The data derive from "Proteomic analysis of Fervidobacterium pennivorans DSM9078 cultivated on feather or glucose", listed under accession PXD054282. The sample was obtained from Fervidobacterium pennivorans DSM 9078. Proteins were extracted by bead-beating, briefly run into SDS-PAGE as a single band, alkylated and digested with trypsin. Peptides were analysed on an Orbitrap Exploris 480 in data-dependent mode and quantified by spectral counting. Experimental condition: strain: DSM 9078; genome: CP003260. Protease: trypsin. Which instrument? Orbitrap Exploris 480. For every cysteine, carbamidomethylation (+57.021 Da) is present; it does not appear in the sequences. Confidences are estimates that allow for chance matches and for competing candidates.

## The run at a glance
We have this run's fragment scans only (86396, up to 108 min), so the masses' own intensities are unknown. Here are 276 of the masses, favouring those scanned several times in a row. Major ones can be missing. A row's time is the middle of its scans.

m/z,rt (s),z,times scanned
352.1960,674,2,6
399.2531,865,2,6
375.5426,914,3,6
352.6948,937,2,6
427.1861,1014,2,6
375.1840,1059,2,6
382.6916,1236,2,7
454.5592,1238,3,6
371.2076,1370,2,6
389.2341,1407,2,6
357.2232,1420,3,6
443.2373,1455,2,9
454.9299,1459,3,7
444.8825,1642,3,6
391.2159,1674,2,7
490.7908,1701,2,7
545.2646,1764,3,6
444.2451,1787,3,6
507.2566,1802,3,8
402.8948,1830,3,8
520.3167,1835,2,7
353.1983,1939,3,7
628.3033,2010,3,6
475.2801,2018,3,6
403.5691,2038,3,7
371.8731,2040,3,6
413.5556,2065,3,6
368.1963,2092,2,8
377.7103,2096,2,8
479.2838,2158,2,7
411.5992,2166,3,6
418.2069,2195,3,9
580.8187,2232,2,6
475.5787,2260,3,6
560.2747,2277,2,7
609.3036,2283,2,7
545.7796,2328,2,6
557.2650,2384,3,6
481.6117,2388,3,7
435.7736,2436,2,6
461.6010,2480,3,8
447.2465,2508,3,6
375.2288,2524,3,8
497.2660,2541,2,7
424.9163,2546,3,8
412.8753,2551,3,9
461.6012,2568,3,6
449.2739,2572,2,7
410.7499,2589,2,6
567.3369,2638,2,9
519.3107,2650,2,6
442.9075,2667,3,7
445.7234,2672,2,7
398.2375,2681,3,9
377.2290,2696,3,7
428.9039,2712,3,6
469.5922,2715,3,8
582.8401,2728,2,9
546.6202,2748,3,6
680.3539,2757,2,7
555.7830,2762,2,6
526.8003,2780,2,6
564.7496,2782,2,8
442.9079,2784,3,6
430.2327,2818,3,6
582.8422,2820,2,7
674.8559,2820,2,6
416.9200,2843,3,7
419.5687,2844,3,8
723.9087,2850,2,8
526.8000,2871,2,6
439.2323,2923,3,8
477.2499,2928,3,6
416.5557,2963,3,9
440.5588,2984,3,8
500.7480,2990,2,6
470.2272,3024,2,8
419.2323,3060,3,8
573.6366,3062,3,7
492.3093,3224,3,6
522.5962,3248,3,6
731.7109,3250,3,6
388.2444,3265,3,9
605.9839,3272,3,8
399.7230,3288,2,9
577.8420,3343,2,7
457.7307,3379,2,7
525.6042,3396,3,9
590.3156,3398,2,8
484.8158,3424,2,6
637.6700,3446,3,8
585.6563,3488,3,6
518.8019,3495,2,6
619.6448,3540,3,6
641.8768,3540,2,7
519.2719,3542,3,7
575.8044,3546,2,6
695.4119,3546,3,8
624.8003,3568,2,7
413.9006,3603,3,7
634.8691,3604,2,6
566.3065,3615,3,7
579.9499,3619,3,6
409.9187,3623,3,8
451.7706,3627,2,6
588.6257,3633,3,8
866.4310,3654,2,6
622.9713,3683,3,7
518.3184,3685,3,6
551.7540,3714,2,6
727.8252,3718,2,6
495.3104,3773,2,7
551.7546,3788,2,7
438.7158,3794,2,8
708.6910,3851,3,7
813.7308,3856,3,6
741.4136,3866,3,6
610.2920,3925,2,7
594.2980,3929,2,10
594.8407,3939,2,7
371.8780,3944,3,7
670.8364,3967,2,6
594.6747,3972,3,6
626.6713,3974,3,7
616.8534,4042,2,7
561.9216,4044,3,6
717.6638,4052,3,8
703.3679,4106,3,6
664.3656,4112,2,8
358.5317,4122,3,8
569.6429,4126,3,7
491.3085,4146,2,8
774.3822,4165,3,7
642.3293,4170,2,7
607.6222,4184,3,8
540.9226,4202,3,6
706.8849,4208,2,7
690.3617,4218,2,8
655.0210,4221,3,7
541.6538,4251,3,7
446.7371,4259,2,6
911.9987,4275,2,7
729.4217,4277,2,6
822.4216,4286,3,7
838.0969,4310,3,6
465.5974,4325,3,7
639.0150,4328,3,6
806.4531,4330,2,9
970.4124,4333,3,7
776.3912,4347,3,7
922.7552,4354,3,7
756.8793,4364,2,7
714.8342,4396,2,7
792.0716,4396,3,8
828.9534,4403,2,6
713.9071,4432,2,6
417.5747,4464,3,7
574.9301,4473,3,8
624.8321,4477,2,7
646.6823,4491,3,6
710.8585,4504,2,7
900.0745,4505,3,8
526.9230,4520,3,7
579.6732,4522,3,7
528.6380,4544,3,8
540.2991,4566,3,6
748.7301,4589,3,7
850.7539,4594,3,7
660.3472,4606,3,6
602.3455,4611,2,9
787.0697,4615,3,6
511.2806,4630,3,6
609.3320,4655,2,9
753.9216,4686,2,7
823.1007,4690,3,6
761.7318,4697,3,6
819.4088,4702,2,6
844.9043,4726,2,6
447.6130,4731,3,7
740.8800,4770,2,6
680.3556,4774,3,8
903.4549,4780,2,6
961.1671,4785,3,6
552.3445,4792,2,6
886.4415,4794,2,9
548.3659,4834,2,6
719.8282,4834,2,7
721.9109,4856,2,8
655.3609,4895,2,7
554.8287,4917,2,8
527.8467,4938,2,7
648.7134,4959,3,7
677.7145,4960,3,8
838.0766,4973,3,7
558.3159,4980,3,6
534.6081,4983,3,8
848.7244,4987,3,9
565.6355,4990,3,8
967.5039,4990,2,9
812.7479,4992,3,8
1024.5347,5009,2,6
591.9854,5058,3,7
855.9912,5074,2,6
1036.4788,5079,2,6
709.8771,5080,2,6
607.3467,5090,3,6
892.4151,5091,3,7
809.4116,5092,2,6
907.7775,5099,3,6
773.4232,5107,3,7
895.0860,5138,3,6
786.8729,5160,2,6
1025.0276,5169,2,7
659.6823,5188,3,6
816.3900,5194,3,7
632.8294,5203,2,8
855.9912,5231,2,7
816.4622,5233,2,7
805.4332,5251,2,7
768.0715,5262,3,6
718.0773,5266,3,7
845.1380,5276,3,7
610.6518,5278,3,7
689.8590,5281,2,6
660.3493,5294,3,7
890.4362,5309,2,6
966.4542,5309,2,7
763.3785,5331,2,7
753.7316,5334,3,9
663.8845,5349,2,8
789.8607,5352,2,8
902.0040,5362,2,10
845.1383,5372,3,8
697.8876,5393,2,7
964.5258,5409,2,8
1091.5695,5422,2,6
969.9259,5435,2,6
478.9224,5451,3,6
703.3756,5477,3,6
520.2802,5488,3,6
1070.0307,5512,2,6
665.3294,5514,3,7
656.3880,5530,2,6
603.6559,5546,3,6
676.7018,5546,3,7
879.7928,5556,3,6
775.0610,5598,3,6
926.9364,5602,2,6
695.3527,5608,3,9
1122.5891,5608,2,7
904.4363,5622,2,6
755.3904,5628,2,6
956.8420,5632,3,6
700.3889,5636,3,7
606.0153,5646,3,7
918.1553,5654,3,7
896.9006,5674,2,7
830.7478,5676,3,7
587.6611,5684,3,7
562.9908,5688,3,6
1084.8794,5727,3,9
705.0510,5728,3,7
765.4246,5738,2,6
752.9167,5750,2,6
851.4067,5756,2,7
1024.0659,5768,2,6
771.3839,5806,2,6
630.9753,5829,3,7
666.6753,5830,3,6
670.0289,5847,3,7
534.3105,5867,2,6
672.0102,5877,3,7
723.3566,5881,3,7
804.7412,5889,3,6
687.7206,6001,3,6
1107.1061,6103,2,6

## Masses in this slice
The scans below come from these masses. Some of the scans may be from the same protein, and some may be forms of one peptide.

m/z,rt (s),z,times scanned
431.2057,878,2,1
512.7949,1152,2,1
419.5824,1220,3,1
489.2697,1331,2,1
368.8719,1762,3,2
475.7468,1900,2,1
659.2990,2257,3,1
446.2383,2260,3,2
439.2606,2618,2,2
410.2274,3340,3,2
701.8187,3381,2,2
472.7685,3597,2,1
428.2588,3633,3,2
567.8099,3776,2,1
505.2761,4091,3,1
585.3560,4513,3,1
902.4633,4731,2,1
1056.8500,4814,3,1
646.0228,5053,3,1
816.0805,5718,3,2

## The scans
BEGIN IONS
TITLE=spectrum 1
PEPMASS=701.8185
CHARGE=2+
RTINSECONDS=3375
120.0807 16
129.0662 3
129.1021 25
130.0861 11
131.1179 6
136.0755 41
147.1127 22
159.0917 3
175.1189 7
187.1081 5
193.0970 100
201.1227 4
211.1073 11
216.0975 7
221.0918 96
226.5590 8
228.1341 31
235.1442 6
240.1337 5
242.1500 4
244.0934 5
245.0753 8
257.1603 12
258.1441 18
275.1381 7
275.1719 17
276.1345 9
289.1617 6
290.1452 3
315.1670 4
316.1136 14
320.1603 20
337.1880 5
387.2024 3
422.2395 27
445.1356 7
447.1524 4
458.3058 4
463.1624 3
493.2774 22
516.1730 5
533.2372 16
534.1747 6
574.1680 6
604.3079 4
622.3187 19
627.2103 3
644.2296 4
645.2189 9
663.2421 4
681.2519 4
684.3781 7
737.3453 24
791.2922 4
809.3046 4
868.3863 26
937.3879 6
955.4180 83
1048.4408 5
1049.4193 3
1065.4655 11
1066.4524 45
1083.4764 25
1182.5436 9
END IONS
Peak assignments: y1+ +K at 147.1127, y2+ +Q at 275.1719, y3+ +F at 422.2395, y4+ +A at 493.2774, y5+ +E at 622.3187, y6+ +D at 737.3453, y7+ +M at 868.3863, y8+ +S at 955.4180, y9+ +Q at 1083.4764, y10+ +V at 1182.5436, b2+ +GY at 221.0918, b3+ +V at 320.1603, y1-H2O+ at 129.1021, y1-NH3+ at 130.0861, y2-H2O+ at 257.1603, y2-NH3+ at 258.1441, y5-H2O+ at 604.3079, y9-H2O+ at 1065.4655, y9-NH3+ at 1066.4524, y9-H2O++ at 533.2372, a2+ at 193.0970, int(QS) at 216.0975, int(VQ) at 228.1341, int(DE) at 245.0753, int(FQ) at 276.1345, int(VQS) at 315.1670, int(DEA) at 316.1136, int(MDEA) at 447.1524, immonium F at 120.0807, immonium Y at 136.0755
Best hit: GYVQSMDEAFQK [0.99]
Protein: Metal-dependent phosphoesterase, PHP family (Ferpe_0949, H9UC16)

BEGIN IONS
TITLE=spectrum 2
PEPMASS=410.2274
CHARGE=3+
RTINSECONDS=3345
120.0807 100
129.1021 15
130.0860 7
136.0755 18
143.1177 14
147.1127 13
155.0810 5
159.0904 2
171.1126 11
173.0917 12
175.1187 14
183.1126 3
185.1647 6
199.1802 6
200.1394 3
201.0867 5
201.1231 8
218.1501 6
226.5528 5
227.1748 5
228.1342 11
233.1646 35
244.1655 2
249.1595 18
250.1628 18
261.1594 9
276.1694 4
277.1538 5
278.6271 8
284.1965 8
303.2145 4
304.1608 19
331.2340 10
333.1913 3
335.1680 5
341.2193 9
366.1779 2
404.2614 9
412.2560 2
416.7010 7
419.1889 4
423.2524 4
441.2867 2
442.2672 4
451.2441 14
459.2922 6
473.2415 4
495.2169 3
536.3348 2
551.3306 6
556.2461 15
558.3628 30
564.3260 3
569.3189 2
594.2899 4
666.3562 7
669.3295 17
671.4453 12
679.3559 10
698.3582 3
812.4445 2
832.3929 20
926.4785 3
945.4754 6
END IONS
Peak assignments: y1+ +R at 175.1187, y2+ +E at 304.1608, y3+ +D at 419.1889, y4+ +H at 556.2461, y4++ at 278.6271, y5+ +L at 669.3295, y5++ at 335.1680, y6+ +Y at 832.3929, y6++ at 416.7010, y7+ +L at 945.4754, y7++ at 473.2415, b2+ +LG at 171.1126, b3+ +L at 284.1965, a2+ at 143.1177, int(LHD) at 366.1779, int(LHDE) at 495.2169, immonium Y at 136.0755
Best hit: LGLLYLHDER [0.99]
Protein: Transcriptional regulator, contains C-terminal CBS domains (Ferpe_0932, H9UC00)

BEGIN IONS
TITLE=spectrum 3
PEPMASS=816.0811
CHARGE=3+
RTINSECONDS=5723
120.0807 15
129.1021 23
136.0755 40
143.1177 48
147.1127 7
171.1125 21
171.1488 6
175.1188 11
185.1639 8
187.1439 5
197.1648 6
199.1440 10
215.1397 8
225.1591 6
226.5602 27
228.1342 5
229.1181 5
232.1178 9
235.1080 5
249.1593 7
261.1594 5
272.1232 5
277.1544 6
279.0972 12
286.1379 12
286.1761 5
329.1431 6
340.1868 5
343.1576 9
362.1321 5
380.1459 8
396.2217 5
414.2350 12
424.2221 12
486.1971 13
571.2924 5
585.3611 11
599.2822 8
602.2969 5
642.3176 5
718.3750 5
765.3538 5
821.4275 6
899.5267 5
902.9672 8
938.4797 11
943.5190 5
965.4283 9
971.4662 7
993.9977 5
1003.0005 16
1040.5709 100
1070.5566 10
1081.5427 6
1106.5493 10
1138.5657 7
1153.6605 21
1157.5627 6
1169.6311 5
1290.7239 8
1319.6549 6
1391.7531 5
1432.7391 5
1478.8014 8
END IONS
Peak assignments: y1+ +R at 175.1188, y8+ at 943.5190, y9+ +P at 1040.5709, y10+ +L at 1153.6605, y11+ +H at 1290.7239, y12+ +T at 1391.7531, y13+ +S at 1478.8014, y14++ +Y at 821.4275, y15++ +Y at 902.9672, y16++ +A at 938.4797, y17++ +E at 1003.0005, y20++ +DGV at 1138.5657, b2+ +GL at 171.1125, b3+ +D at 286.1379, b4+ +G at 343.1576, b7+ +VEA at 642.3176, y17-H2O++ at 993.9977, b5-H2O+ at 424.2221, a2+ at 143.1177, int(QV) at 228.1342, int(LD) at 229.1181, int(AY) at 235.1080, int(DGV) at 272.1232, int(LPGQ) at 396.2217, immonium Y at 136.0755
Best hit: GLDGVEAYYSTHLPGQVEELLR [0.99]
Protein: Metal-dependent phosphoesterase, PHP family (Ferpe_0949, H9UC16)

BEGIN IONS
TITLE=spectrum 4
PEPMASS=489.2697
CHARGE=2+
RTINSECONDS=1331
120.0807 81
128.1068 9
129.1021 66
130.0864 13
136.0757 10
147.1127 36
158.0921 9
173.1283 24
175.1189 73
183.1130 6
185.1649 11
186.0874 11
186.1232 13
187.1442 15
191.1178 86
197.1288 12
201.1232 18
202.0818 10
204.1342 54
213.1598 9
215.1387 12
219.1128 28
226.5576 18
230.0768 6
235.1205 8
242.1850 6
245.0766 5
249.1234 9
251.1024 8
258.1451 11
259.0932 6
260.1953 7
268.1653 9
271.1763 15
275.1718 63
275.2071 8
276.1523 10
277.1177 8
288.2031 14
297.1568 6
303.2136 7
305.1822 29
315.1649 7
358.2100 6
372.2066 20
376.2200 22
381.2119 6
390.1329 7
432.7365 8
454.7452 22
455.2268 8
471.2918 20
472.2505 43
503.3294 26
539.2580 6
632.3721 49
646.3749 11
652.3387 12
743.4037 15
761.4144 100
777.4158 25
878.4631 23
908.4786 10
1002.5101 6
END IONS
Peak assignments: y1+ +K at 147.1127, y2+ +K at 275.2071, y5+ +EEL at 646.3749, y6+ +M at 777.4158, y7+ +T at 878.4631, b2+ +VT at 201.1232, y1-H2O+ at 129.1021, y1-NH3+ at 130.0864, b2-H2O+ at 183.1130, a2+ at 173.1283
Best hit: VTMEELKK [0.90]
Protein: Metal-dependent phosphoesterase, PHP family (Ferpe_0949, H9UC16)

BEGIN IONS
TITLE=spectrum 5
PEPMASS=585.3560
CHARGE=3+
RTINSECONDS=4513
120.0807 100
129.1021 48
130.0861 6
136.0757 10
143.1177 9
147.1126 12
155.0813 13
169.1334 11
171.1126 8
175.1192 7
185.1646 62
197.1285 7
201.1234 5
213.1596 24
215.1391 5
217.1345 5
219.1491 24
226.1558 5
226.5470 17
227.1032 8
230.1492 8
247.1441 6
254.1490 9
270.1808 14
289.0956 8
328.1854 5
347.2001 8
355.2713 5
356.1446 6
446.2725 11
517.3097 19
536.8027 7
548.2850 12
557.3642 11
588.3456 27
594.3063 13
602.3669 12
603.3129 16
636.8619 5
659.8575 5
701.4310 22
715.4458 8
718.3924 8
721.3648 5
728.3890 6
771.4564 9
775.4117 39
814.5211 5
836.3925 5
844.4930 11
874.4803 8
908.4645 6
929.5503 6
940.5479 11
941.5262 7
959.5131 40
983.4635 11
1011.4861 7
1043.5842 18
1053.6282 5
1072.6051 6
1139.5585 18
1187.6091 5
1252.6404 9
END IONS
Peak assignments: y1+ +R at 175.1192, y3+ +AT at 347.2001, y4+ +V at 446.2725, y5+ +A at 517.3097, y6+ +A at 588.3456, y7+ +L at 701.4310, y8+ +I at 814.5211, y9+ +D at 929.5503, y10+ +N at 1043.5842, y12++ +TK at 636.8619, y15++ +GIV at 771.4564, b2+ +LV at 213.1596, b3+ +G at 270.1808, b9+ at 940.5479, b10+ +I at 1053.6282, a2+ at 185.1646
Best hit: LVGIVTKNDILAAVATR [0.99]
Protein: Transcriptional regulator, contains C-terminal CBS domains (Ferpe_0932, H9UC00)

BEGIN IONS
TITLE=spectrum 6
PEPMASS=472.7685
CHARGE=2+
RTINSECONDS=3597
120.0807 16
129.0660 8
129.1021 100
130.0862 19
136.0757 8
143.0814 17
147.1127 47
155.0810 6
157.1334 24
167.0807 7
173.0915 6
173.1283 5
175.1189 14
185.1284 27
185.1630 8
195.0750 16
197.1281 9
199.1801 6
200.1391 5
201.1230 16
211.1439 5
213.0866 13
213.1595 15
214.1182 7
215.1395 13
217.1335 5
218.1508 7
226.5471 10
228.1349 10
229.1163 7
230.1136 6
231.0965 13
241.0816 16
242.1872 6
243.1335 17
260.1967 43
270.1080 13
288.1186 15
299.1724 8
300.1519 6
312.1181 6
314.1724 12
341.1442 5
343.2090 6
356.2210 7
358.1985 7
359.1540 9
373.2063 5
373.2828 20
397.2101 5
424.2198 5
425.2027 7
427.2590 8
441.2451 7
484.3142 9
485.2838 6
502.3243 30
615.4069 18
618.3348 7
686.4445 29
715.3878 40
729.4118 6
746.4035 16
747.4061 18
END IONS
Peak assignments: y1+ +K at 147.1127, y2+ +L at 260.1967, y3+ +L at 373.2828, y4+ +E at 502.3243, y5+ +L at 615.4069, y6+ +A at 686.4445, y1-H2O+ at 129.1021, y1-NH3+ at 130.0862, y2-H2O+ at 242.1872, y4-H2O+ at 484.3142, b2-H2O+ at 241.0816, b3-H2O+ at 312.1181, b4-H2O+ at 425.2027, a2+ at 231.0965, int(EAL) at 314.1724
Best hit: EEALELLK [0.50]; alternatively EEAIELIK [0.50]
Leucine and isoleucine cannot be told apart here.
Protein: Metal-dependent phosphoesterase, PHP family (Ferpe_0949, H9UC16)

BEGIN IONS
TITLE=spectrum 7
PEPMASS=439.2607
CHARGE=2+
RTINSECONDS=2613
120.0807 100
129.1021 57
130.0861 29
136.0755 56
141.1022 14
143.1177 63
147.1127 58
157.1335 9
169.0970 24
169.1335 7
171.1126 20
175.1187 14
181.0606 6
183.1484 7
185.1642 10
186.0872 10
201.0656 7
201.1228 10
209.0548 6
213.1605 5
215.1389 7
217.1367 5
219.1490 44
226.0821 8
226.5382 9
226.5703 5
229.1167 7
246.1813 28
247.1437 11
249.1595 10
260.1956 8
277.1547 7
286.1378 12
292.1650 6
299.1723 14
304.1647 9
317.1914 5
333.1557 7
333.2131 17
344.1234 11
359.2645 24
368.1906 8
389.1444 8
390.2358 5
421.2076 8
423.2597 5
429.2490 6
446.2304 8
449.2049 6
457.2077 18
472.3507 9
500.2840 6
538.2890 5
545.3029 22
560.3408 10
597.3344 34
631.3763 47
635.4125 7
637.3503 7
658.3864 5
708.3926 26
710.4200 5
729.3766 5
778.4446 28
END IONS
Peak assignments: y1+ +K at 147.1127, y2+ +V at 246.1813, y3+ +S at 333.2131, y5+ +NI at 560.3408, y6+ +A at 631.3763, y7+ +F at 778.4446, b2+ +VF at 247.1437, b5+ +ANI at 545.3029, y1-H2O+ at 129.1021, y1-NH3+ at 130.0861, y4-NH3++ at 215.1389, a2+ at 219.1490, int(ANI) at 299.1723, int(FAN) at 333.1557, immonium F at 120.0807
Best hit: VFANISVK [0.99]
Protein: Transcriptional regulator, contains C-terminal CBS domains (Ferpe_0932, H9UC00)

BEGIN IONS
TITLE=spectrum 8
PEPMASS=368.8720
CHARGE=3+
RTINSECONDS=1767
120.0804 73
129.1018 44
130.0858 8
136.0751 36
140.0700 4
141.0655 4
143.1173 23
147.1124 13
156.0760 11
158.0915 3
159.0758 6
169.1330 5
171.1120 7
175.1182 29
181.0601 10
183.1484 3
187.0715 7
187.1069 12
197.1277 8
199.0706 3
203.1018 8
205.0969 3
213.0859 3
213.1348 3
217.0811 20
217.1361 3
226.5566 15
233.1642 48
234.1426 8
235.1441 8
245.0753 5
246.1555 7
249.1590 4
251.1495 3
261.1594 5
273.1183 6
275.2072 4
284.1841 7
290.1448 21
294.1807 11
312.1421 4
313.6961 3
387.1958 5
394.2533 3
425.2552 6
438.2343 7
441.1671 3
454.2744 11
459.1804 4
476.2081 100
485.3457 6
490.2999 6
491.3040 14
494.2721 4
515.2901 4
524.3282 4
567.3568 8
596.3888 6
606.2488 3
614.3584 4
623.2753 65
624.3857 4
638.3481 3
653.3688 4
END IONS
Peak assignments: y1+ +R at 175.1182, y2+ +D at 290.1448, y3+ +P at 387.1958, y4+ +K at 515.2901, y5+ +V at 614.3584, y1-NH3+ at 158.0915, y2-NH3+ at 273.1183, a2+ at 187.1069, immonium Y at 136.0751
Best hit: DVIYVKPDR [0.95]
Protein: Transcriptional regulator, contains C-terminal CBS domains (Ferpe_0932, H9UC00)

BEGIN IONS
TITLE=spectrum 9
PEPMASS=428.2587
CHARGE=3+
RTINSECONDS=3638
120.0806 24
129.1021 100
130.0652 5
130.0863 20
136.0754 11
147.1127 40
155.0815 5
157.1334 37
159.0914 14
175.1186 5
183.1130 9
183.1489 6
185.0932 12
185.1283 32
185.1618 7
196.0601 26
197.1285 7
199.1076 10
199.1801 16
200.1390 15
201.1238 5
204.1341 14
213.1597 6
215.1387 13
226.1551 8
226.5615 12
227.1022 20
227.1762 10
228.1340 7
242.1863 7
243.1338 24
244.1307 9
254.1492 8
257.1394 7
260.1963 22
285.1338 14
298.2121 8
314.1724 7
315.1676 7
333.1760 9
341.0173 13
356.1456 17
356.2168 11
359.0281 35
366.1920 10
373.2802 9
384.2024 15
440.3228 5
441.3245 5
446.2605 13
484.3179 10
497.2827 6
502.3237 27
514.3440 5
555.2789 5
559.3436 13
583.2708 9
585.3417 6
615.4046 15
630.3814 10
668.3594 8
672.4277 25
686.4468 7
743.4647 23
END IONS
Peak assignments: y1+ +K at 147.1127, y2+ +I at 260.1963, y3+ +L at 373.2802, y4+ +E at 502.3237, y5+ +I at 615.4046, y6+ +A at 686.4468, y10++ at 585.3417, b2+ +LK at 242.1863, b6+ at 668.3594, y1-H2O+ at 129.1021, y1-NH3+ at 130.0863
Best hit: LKPEEAIELIK [0.99]
Protein: Metal-dependent phosphoesterase, PHP family (Ferpe_0949, H9UC16)

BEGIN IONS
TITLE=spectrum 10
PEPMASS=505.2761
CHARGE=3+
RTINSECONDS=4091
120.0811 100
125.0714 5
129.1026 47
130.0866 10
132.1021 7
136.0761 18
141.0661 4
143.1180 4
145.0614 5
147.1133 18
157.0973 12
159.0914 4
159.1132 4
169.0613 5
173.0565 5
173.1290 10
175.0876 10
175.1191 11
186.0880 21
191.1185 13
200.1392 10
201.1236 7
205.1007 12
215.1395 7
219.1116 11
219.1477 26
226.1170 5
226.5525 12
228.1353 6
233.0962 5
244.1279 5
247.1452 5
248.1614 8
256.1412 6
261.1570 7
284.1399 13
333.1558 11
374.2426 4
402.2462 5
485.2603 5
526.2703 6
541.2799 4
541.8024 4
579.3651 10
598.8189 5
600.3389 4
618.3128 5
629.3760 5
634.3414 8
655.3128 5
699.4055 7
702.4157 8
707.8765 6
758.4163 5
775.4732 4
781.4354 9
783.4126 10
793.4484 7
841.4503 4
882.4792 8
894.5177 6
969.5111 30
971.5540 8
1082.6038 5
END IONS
Relative to scan 7, the neutral mass is about 636.30 Da heavier. Recurring here: that scan's b2+ and y1+. Moved by the same mass: that scan's y2+ to 882.4792 (y7+ here), y3+ to 969.5111 (y8+ here).
Peak assignments: y1+ +K at 147.1133, y2+ +T at 248.1614, y4+ +FM at 526.2703, y5+ +E at 655.3128, y6+ +K at 783.4126, y7+ +V at 882.4792, y8+ +S at 969.5111, y8++ at 485.2603, y9+ +I at 1082.6038, y9++ at 541.8024, y10++ +N at 598.8189, y11++ +A at 634.3414, y12++ +F at 707.8765, b2+ +VF at 247.1452, y1-H2O+ at 129.1026, y1-NH3+ at 130.0866, a2+ at 219.1477, int(FAN) at 333.1558, immonium F at 120.0811
Best hit: VFANISVKEFMTK [0.99]
Protein: Transcriptional regulator, contains C-terminal CBS domains (Ferpe_0932, H9UC00)
Probable second peptide in the scan: VSDKIGVITNLLNK (3+), giving y2+ at 261.1570, y3+ at 374.2426, b6+ at 600.3389, b7+ at 699.4055, y6+ at 702.4157

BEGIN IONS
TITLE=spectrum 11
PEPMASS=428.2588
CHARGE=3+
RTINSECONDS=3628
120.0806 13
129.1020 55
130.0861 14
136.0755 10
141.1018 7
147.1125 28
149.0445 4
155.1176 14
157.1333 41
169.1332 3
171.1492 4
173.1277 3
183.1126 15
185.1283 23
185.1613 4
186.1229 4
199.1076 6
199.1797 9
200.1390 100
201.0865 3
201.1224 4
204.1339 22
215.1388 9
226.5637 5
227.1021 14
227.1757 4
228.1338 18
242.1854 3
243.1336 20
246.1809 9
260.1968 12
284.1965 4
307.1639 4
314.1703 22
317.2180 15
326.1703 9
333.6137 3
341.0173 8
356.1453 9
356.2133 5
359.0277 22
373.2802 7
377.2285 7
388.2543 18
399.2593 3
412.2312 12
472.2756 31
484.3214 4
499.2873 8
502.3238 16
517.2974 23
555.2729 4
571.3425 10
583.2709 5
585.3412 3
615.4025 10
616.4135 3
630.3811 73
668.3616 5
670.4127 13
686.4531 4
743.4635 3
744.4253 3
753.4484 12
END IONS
Same precursor as scan 9 and at about the same time. Shared peaks include scan 9's b2+, b6+, y1+, y2+, y3+, y4+, y5+ and y10++.
Peak assignments: y1+ +K at 147.1125, y2+ +I at 260.1968, y3+ +L at 373.2802, y4+ +E at 502.3238, y5+ +I at 615.4025, y10++ at 585.3412, b2+ +LK at 242.1854, b6+ at 668.3616, y1-H2O+ at 129.1020, y1-NH3+ at 130.0861, b6-NH3++ at 326.1703
Best hit: LKPEEAIELIK [0.90]
Protein: Metal-dependent phosphoesterase, PHP family (Ferpe_0949, H9UC16)

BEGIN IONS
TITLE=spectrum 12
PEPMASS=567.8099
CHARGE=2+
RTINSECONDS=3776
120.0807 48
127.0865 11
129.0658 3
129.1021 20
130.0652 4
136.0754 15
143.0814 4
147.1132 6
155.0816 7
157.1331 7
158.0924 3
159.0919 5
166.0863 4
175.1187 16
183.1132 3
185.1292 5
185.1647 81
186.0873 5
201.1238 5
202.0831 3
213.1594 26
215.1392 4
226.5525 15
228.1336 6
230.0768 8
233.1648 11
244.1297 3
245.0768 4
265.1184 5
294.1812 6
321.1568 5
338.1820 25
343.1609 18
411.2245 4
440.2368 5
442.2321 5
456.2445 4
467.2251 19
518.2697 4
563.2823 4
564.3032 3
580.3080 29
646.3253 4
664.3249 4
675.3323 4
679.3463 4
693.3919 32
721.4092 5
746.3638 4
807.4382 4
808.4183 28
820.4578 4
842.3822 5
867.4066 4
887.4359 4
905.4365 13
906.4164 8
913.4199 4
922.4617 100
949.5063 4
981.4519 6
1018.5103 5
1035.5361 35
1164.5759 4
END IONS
Peak assignments: y1+ +R at 175.1187, y2+ +Y at 338.1820, y3+ +E at 467.2251, y4+ +I at 580.3080, y5+ +L at 693.3919, y6+ +D at 808.4183, y7+ +N at 922.4617, y8+ +L at 1035.5361, b2+ +VL at 213.1594, b4+ +ND at 442.2321, y1-NH3+ at 158.0924, y2-NH3+ at 321.1568, y4-NH3+ at 563.2823, y7-NH3+ at 905.4365, y8-NH3+ at 1018.5103, a2+ at 185.1647, int(ND-CO) at 202.0831, int(LN) at 228.1336, int(ND) at 230.0768, int(LND) at 343.1609, int(LNDL) at 456.2445, immonium Y at 136.0754
Best hit: VLNDLIEYR [0.99]
Protein: Metal-dependent phosphoesterase, PHP family (Ferpe_0949, H9UC16)

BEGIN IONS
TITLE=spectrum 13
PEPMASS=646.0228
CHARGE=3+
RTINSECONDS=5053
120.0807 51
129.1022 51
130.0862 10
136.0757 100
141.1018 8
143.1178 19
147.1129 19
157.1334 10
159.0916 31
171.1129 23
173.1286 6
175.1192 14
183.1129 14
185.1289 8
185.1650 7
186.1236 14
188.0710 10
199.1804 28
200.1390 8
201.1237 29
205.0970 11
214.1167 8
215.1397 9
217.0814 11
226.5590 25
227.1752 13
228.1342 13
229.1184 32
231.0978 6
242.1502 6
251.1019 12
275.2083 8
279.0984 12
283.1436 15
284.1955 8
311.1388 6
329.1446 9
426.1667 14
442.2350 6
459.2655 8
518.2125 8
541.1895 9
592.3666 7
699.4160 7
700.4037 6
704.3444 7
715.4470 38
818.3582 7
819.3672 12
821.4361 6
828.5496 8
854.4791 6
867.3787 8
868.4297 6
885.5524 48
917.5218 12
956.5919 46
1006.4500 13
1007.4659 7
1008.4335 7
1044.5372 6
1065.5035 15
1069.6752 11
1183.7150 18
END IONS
Peak assignments: y1+ +K at 147.1129, y2+ +K at 275.2083, y7+ at 715.4470, y9+ +GI at 885.5524, y10+ +A at 956.5919, y11+ +L at 1069.6752, y12+ +N at 1183.7150, y12++ at 592.3666, y14++ +DV at 699.4160, y16++ +YF at 854.4791, b2+ +ID at 229.1184, y1-H2O+ at 129.1022, y1-NH3+ at 130.0862, a2+ at 201.1237, int(GI-CO) at 143.1178, int(LA-CO) at 157.1334, int(GI) at 171.1129, int(LA) at 185.1289, int(NL-CO) at 200.1390, int(NL) at 228.1342, int(QL) at 242.1502, int(DY-CO) at 251.1019, int(DY) at 279.0984, int(YF-CO) at 283.1436, int(YF) at 311.1388, int(DVN) at 329.1446, int(DYF) at 426.1667, immonium F at 120.0807, immonium Y at 136.0757
Best hit: IDYFDVNLAGIGAAQLKK [0.99]
Protein: Transcriptional regulator, contains C-terminal CBS domains (Ferpe_0932, H9UC00)

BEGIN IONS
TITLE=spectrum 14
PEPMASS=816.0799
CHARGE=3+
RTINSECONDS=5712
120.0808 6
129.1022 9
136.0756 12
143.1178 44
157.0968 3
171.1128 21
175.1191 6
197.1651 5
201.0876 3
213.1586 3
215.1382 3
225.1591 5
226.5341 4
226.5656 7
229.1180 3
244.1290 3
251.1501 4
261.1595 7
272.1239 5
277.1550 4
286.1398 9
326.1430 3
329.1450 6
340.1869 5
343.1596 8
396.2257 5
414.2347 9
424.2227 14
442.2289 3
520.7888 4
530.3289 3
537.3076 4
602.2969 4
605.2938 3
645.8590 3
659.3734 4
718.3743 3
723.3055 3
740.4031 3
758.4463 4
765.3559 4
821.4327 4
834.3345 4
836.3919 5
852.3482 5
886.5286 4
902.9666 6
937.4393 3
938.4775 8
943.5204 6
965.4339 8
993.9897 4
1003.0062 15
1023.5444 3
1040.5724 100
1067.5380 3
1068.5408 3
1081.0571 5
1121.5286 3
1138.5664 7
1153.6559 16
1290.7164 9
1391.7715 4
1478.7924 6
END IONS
Same precursor as scan 3 and at about the same time. The peaks in common include scan 3's y11+, y12+, y13+, y14++, y15++, y16++, y17++ and y20++.
Peak assignments: y1+ +R at 175.1191, y4+ +ELL at 530.3289, y5+ +E at 659.3734, y6+ +V at 758.4463, y8+ +GQ at 943.5204, y9+ +P at 1040.5724, y9++ at 520.7888, y10+ +L at 1153.6559, y11+ +H at 1290.7164, y11++ at 645.8590, y12+ +T at 1391.7715, y13+ +S at 1478.7924, y14++ +Y at 821.4327, y15++ +Y at 902.9666, y16++ +A at 938.4775, y17++ +E at 1003.0062, y19++ +GV at 1081.0571, y20++ +D at 1138.5664, b2+ +GL at 171.1128, b3+ +D at 286.1398, b4+ +G at 343.1596, b5+ +V at 442.2289, y9-NH3+ at 1023.5444, y17-H2O++ at 993.9897, b5-H2O+ at 424.2227, b16-NH3++ at 836.3919, a2+ at 143.1178, a5+ at 414.2347, int(GV-CO) at 129.1022, int(GV) at 157.0968, int(EA) at 201.0876, int(LD) at 229.1180, int(HL) at 251.1501, int(DGV) at 272.1239, int(STH) at 326.1430, int(LPGQ) at 396.2257, immonium Y at 136.0756
Best hit: GLDGVEAYYSTHLPGQVEELLR [0.99]
Protein: Metal-dependent phosphoesterase, PHP family (Ferpe_0949, H9UC16)

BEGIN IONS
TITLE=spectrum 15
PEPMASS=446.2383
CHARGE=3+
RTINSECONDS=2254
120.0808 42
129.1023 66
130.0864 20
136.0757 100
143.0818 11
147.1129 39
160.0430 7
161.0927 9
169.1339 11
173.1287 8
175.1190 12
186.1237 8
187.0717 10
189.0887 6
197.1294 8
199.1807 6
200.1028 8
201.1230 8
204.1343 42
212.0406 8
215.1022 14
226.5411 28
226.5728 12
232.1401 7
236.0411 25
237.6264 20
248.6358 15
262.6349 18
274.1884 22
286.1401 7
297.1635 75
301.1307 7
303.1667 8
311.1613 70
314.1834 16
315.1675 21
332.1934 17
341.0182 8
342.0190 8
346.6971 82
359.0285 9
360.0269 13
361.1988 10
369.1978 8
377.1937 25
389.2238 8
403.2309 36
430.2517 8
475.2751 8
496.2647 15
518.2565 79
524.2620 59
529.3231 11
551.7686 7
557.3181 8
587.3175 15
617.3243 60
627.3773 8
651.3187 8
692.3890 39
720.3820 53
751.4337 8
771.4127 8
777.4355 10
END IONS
Peak assignments: y1+ +K at 147.1129, y2+ +G at 204.1343, y3+ +Q at 332.1934, y4+ +A at 403.2309, y5+ +D at 518.2565, y6+ +V at 617.3243, y11++ at 587.3175, b3+ +YGR at 377.1937, b4+ +F at 524.2620, b4++ at 262.6349, b5++ +P at 311.1613, b6+ +V at 720.3820, y1-H2O+ at 129.1023, y1-NH3+ at 130.0864, y2-H2O+ at 186.1237, y3-H2O+ at 314.1834, y3-NH3+ at 315.1675, a4+ at 496.2647, a6+ at 692.3890, int(PV-CO) at 169.1339, int(DA) at 187.0717, int(PV) at 197.1294, int(AQ) at 200.1028, int(VD) at 215.1022, int(VDA) at 286.1401, int(GRF) at 361.1988, immonium F at 120.0808, immonium Y at 136.0757
Best hit: YGRFPVVDAQGK [0.99]
Protein: Transcriptional regulator, contains C-terminal CBS domains (Ferpe_0932, H9UC00)

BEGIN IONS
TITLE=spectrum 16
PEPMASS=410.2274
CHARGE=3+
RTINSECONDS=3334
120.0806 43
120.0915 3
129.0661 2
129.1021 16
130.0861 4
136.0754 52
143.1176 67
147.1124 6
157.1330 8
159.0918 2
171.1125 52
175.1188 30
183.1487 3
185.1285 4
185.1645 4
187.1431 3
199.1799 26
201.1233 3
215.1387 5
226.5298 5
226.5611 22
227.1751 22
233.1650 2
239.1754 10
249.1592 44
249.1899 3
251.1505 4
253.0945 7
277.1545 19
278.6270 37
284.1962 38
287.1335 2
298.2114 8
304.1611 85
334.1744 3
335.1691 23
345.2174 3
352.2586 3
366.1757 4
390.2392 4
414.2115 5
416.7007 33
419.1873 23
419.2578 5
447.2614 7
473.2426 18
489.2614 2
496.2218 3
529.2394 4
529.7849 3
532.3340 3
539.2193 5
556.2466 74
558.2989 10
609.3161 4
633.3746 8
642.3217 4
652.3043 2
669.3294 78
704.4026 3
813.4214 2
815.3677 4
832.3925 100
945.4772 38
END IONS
Same precursor as scan 2 and at about the same time. Recurring here: that scan's y4+, y4++, y5+, y5++, y6+, y6++, y7+ and y7++.
Peak assignments: y1+ +R at 175.1188, y2+ +E at 304.1611, y3+ +D at 419.1873, y4+ +H at 556.2466, y4++ at 278.6270, y5+ +L at 669.3294, y5++ at 335.1691, y6+ +Y at 832.3925, y6++ at 416.7007, y7+ +L at 945.4772, y7++ at 473.2426, y8++ +L at 529.7849, y9++ +G at 558.2989, b2+ +LG at 171.1125, b3+ +L at 284.1962, y2-NH3+ at 287.1335, y4-NH3+ at 539.2193, y5-NH3+ at 652.3043, y6-NH3+ at 815.3677, a2+ at 143.1176, int(LL-CO) at 199.1799, int(LL) at 227.1751, int(LY-CO) at 249.1592, int(LH) at 251.1505, int(HD) at 253.0945, int(LY) at 277.1545, int(LHD) at 366.1757, int(LLY) at 390.2392, int(YLH) at 414.2115, int(GLLY) at 447.2614, int(YLHD) at 529.2394, immonium Y at 136.0754
Best hit: LGLLYLHDER [0.99]
Protein: Transcriptional regulator, contains C-terminal CBS domains (Ferpe_0932, H9UC00)

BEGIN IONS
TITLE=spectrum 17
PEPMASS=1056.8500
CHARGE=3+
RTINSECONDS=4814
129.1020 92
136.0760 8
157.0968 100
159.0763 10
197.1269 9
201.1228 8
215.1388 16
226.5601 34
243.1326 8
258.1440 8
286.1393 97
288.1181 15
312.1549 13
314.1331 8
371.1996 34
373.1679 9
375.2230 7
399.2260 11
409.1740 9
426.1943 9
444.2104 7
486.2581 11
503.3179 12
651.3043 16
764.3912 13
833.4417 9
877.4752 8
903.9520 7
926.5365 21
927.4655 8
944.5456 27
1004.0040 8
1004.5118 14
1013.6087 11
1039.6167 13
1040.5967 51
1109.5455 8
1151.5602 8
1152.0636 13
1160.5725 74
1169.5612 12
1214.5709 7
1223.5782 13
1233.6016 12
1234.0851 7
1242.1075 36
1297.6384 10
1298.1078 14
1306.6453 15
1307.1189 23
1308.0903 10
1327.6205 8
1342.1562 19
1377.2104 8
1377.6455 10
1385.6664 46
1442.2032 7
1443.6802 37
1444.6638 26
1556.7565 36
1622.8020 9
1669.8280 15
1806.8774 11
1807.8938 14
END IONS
Peak assignments: y3+ +VEK at 375.2230, y4+ +K at 503.3179, y7+ +NSE at 833.4417, y9+ +FE at 1109.5455, y10+ +N at 1223.5782, y12+ +GY at 1443.6802, y13+ +L at 1556.7565, y14+ +I at 1669.8280, y15+ +H at 1806.8774, y15++ at 903.9520, y17++ +SL at 1004.0040, y20++ +PTD at 1160.5725, y21++ +Y at 1242.1075, y22++ +E at 1306.6453, y23++ +A at 1342.1562, y24++ +S at 1385.6664, y25++ +I at 1442.2032, b2+ +GV at 157.0968, b3+ +E at 286.1393, b4+ +I at 399.2260, b5+ +S at 486.2581, y20-H2O++ at 1151.5602, y20-NH3++ at 1152.0636, y21-NH3++ at 1233.6016, y22-H2O++ at 1297.6384, y22-NH3++ at 1298.1078, a2+ at 129.1020, a3+ at 258.1440, int(SA) at 159.0763, int(IS) at 201.1228, int(EI-CO) at 215.1388, int(EI) at 243.1326, int(SAE) at 288.1181, int(PTD) at 314.1331, int(PTDSLH) at 651.3043, immonium Y at 136.0760, y17++ 13C at 1004.5118, y15+ 13C at 1807.8938
Best hit: GVEISAEYPTDSLHILGYNFENSEKVEK [0.99]
Protein: Metal-dependent phosphoesterase, PHP family (Ferpe_0949, H9UC16)

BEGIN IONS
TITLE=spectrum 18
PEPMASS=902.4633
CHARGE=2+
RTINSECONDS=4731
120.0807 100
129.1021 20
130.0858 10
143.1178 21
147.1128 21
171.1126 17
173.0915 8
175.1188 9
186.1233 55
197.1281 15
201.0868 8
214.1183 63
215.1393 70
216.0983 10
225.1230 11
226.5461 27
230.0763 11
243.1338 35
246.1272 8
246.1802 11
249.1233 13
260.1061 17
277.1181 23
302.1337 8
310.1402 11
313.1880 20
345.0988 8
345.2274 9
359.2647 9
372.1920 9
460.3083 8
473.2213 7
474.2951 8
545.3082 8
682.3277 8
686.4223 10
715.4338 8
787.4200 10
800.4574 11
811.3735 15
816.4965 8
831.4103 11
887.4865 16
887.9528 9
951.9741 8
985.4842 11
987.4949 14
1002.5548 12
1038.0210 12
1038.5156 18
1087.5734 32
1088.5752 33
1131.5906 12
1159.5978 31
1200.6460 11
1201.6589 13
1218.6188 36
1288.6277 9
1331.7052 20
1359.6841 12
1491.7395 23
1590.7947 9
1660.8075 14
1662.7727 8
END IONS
Peak assignments: y1+ +K at 147.1128, y3+ +VI at 359.2647, y4+ +D at 474.2951, y6+ +LQ at 715.4338, y9+ +DAT at 1002.5548, y10+ +E at 1131.5906, y11+ +S at 1218.6188, y12+ +L at 1331.7052, y13+ +C at 1491.7395, y14+ +V at 1590.7947, b2+ +NV at 214.1183, b3+ +V at 313.1880, b4+ +C at 473.2213, y1-H2O+ at 129.1021, y1-NH3+ at 130.0858, a2+ at 186.1233
Best hit: NVVCLSEDATLQDVIK [0.99]
Protein: Transcriptional regulator, contains C-terminal CBS domains (Ferpe_0932, H9UC00)

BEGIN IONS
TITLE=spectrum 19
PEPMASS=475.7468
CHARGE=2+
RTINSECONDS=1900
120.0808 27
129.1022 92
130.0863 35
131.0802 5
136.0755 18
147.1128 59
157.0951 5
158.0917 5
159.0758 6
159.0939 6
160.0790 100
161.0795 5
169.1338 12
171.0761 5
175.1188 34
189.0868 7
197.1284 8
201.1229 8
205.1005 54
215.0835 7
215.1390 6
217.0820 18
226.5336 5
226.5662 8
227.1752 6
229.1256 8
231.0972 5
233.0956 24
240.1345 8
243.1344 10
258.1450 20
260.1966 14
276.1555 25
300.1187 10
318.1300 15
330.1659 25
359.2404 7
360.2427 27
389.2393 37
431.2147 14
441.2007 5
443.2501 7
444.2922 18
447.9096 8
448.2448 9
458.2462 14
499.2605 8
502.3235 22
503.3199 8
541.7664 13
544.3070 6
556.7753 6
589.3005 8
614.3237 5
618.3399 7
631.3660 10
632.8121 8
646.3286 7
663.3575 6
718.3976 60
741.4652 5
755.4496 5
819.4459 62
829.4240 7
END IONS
Peak assignments: y1+ +K at 147.1128, y2+ +E at 276.1555, y3+ +L at 389.2393, y4+ +I at 502.3235, y5+ +E at 631.3660, y6+ +S at 718.3976, y7+ +T at 819.4459, b2+ +MT at 233.0956, y1-H2O+ at 129.1022, y1-NH3+ at 130.0863, y2-H2O+ at 258.1450, b2-H2O+ at 215.0835, a2+ at 205.1005, int(TSE-H2O) at 300.1187, int(TSE) at 318.1300, int(SEI) at 330.1659, int(TSEI) at 431.2147, int(SEIL) at 443.2501
Best hit: MTSEILEK [0.99]
Protein: Transcriptional regulator, contains C-terminal CBS domains (Ferpe_0932, H9UC00)

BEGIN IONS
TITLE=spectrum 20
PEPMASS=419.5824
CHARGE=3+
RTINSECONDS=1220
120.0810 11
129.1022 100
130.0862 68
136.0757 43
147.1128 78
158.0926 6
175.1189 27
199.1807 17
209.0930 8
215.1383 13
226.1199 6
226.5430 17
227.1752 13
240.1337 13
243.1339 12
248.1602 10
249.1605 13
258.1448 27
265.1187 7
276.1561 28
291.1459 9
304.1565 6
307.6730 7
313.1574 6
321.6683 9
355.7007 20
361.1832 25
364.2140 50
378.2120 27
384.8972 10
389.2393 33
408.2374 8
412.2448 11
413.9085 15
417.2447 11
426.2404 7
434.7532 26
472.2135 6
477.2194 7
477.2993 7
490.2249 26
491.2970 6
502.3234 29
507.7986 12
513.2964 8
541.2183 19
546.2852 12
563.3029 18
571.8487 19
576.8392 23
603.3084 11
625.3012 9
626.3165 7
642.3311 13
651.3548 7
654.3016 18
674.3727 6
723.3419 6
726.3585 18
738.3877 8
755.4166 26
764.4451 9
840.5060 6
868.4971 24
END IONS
Peak assignments: y1+ +K at 147.1128, y2+ +E at 276.1561, y3+ +L at 389.2393, y4+ +I at 502.3234, y8++ at 507.7986, y9++ +K at 571.8487, b5+ at 642.3311, b5++ at 321.6683, b6+ +L at 755.4166, b6++ at 378.2120, b7+ +I at 868.4971, b7++ at 434.7532, b8++ +L at 491.2970, y1-H2O+ at 129.1022, y1-NH3+ at 130.0862, y2-H2O+ at 258.1448, y6-NH3++ at 364.2140, b2-NH3+ at 226.1199, b5-NH3+ at 625.3012, b5-NH3++ at 313.1574, b6-NH3+ at 738.3877, b7-NH3++ at 426.2404, a7+ at 840.5060, prec-NH3+++ at 413.9085, int(LI-CO) at 199.1807, int(EL-CO) at 215.1383, int(LI) at 227.1752, int(EL) at 243.1339
Best hit: NKRNELILEK [0.99]
Protein: Metal-dependent phosphoesterase, PHP family (Ferpe_0949, H9UC16)
Probable second peptide in the scan: M[+15.9949]GHAGAIIEGER (3+), giving y1+ at 175.1189, y3+ at 361.1832, y4+ at 490.2249, b6+ at 541.2183, y5+ at 603.3084, b7+ at 654.3016

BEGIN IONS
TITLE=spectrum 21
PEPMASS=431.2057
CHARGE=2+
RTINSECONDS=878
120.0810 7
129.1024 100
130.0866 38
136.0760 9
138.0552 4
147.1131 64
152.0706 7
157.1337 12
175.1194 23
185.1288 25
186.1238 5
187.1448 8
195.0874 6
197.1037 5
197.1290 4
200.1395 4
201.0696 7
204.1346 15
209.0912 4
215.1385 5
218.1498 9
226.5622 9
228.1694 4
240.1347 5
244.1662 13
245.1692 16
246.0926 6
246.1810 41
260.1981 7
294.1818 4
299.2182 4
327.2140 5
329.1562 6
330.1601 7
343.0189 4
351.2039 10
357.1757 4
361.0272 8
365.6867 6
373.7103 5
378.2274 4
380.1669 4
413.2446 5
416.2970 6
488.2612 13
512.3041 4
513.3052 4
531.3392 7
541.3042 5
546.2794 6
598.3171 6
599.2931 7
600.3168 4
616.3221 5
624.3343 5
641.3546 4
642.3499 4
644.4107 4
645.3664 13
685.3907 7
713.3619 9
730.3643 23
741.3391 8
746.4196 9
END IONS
Peak assignments: y1+ +K at 147.1131, y2+ +F at 294.1818, y3+ +G at 351.2039, y4+ +H at 488.2612, y5+ +Q at 616.3221, y6+ +N at 730.3643, y6++ at 365.6867, b2+ +MN at 246.0926, y1-H2O+ at 129.1024, y1-NH3+ at 130.0866, y5-NH3+ at 599.2931, y6-NH3++ at 357.1757, int(NQH) at 380.1669, immonium F at 120.0810
Best hit: MNQHGFK [0.99]
Protein: Metal-dependent phosphoesterase, PHP family (Ferpe_0949, H9UC16)

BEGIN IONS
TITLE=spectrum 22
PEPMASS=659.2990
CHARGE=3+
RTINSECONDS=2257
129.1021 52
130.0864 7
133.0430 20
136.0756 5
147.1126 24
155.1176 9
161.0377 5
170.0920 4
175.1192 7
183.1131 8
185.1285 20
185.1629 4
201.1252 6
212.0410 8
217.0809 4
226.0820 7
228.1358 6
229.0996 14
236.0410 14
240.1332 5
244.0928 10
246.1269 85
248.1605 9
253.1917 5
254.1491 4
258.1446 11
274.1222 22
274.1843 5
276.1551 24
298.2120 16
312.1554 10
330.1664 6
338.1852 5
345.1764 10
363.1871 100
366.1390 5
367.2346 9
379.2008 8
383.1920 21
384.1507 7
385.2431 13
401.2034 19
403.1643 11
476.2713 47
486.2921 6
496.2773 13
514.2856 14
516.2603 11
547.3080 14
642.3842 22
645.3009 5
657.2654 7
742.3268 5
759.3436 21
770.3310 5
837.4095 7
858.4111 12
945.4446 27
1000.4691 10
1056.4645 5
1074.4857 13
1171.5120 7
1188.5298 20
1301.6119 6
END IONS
Peak assignments: y1+ +K at 147.1126, y2+ +T at 248.1605, y3+ +M at 379.2008, y4+ +H at 516.2603, y5+ +E at 645.3009, y6+ +N at 759.3436, y7+ +V at 858.4111, y8+ +S at 945.4446, y9+ +E at 1074.4857, y10+ +N at 1188.5298, y11+ +L at 1301.6119, b2+ +CL at 274.1222, b3+ +E at 403.1643, y1-H2O+ at 129.1021, y1-NH3+ at 130.0864, y10-NH3+ at 1171.5120, b6-H2O+ at 657.2654, a1+ at 133.0430, a2+ at 246.1269
Best hit: CLENGTLNESVNEHMTK [0.99]
Protein: Transcriptional regulator, contains C-terminal CBS domains (Ferpe_0932, H9UC00)

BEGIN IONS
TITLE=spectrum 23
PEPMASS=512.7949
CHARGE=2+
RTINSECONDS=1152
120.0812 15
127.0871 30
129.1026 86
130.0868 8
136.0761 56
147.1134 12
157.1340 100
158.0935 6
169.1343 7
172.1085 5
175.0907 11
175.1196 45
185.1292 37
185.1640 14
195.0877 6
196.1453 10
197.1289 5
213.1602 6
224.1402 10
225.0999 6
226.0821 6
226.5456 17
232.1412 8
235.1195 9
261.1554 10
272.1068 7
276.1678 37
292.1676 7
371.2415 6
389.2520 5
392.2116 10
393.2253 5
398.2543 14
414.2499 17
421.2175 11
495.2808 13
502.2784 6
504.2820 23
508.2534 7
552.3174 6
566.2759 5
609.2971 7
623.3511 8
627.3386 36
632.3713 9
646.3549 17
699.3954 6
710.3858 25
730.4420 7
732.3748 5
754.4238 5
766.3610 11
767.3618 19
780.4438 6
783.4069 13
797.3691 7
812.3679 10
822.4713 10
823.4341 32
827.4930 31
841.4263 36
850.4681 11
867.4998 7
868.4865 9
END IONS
Peak assignments: y1+ +R at 175.1196, y3+ +FA at 393.2253, y5+ +PH at 627.3386, b2+ +AI at 185.1292, b4+ +GR at 398.2543, b6+ +PH at 632.3713, b8+ +FA at 850.4681, y1-NH3+ at 158.0935, y7-NH3+ at 823.4341, b3-H2O+ at 224.1402, a2+ at 157.1340, a8+ at 822.4713, prec-NH3++ at 504.2820, immonium F at 120.0812
Best hit: AIGRPHFAR [0.90]
Protein: Metal-dependent phosphoesterase, PHP family (Ferpe_0949, H9UC16)

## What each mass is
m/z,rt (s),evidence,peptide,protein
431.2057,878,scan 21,MNQHGFK,"Metal-dependent phosphoesterase, PHP family (H9UC16)"
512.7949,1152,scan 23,AIGRPHFAR,"Metal-dependent phosphoesterase, PHP family (H9UC16)"
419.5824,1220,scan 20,NKRNELILEK,"Metal-dependent phosphoesterase, PHP family (H9UC16)"
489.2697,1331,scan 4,VTMEELKK,"Metal-dependent phosphoesterase, PHP family (H9UC16)"
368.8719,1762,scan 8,DVIYVKPDR,"Transcriptional regulator, contains C-terminal CBS domains (H9UC00)"
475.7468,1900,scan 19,MTSEILEK,"Transcriptional regulator, contains C-terminal CBS domains (H9UC00)"
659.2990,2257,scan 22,CLENGTLNESVNEHMTK,"Transcriptional regulator, contains C-terminal CBS domains (H9UC00)"
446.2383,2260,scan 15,YGRFPVVDAQGK,"Transcriptional regulator, contains C-terminal CBS domains (H9UC00)"
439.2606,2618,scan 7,VFANISVK,"Transcriptional regulator, contains C-terminal CBS domains (H9UC00)"
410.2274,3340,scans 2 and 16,LGLLYLHDER,"Transcriptional regulator, contains C-terminal CBS domains (H9UC00)"
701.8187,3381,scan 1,GYVQSMDEAFQK,"Metal-dependent phosphoesterase, PHP family (H9UC16)"
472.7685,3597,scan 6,EEALELLK (I or L uncertain),"Metal-dependent phosphoesterase, PHP family (H9UC16)"
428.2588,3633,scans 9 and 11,LKPEEAIELIK,"Metal-dependent phosphoesterase, PHP family (H9UC16)"
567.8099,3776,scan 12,VLNDLIEYR,"Metal-dependent phosphoesterase, PHP family (H9UC16)"
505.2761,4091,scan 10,VFANISVKEFMTK,"Transcriptional regulator, contains C-terminal CBS domains (H9UC00)"
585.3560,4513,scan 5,LVGIVTKNDILAAVATR,"Transcriptional regulator, contains C-terminal CBS domains (H9UC00)"
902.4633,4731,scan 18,NVVCLSEDATLQDVIK,"Transcriptional regulator, contains C-terminal CBS domains (H9UC00)"
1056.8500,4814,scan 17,GVEISAEYPTDSLHILGYNFENSEKVEK,"Metal-dependent phosphoesterase, PHP family (H9UC16)"
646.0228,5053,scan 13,IDYFDVNLAGIGAAQLKK,"Transcriptional regulator, contains C-terminal CBS domains (H9UC00)"
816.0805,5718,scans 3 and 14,GLDGVEAYYSTHLPGQVEELLR,"Metal-dependent phosphoesterase, PHP family (H9UC16)"

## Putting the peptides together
- Scans 1, 3, 4, 6, 9, 11, 12, 14, 17, 20, 21 and 23: 10 peptides of Metal-dependent phosphoesterase, PHP family (Ferpe_0949, H9UC16). These scans cover residues 62-123, 129-137, 143-154, 169-179 and 220-241 of its 283 residues.
- Scans 2, 5, 7, 8, 10, 13, 15, 16, 18, 19 and 22: 10 peptides of Transcriptional regulator, contains C-terminal CBS domains (Ferpe_0932, H9UC00). These scans cover residues 1-8, 12-33, 71-103, 110-148 and 179-196 of its 313 residues.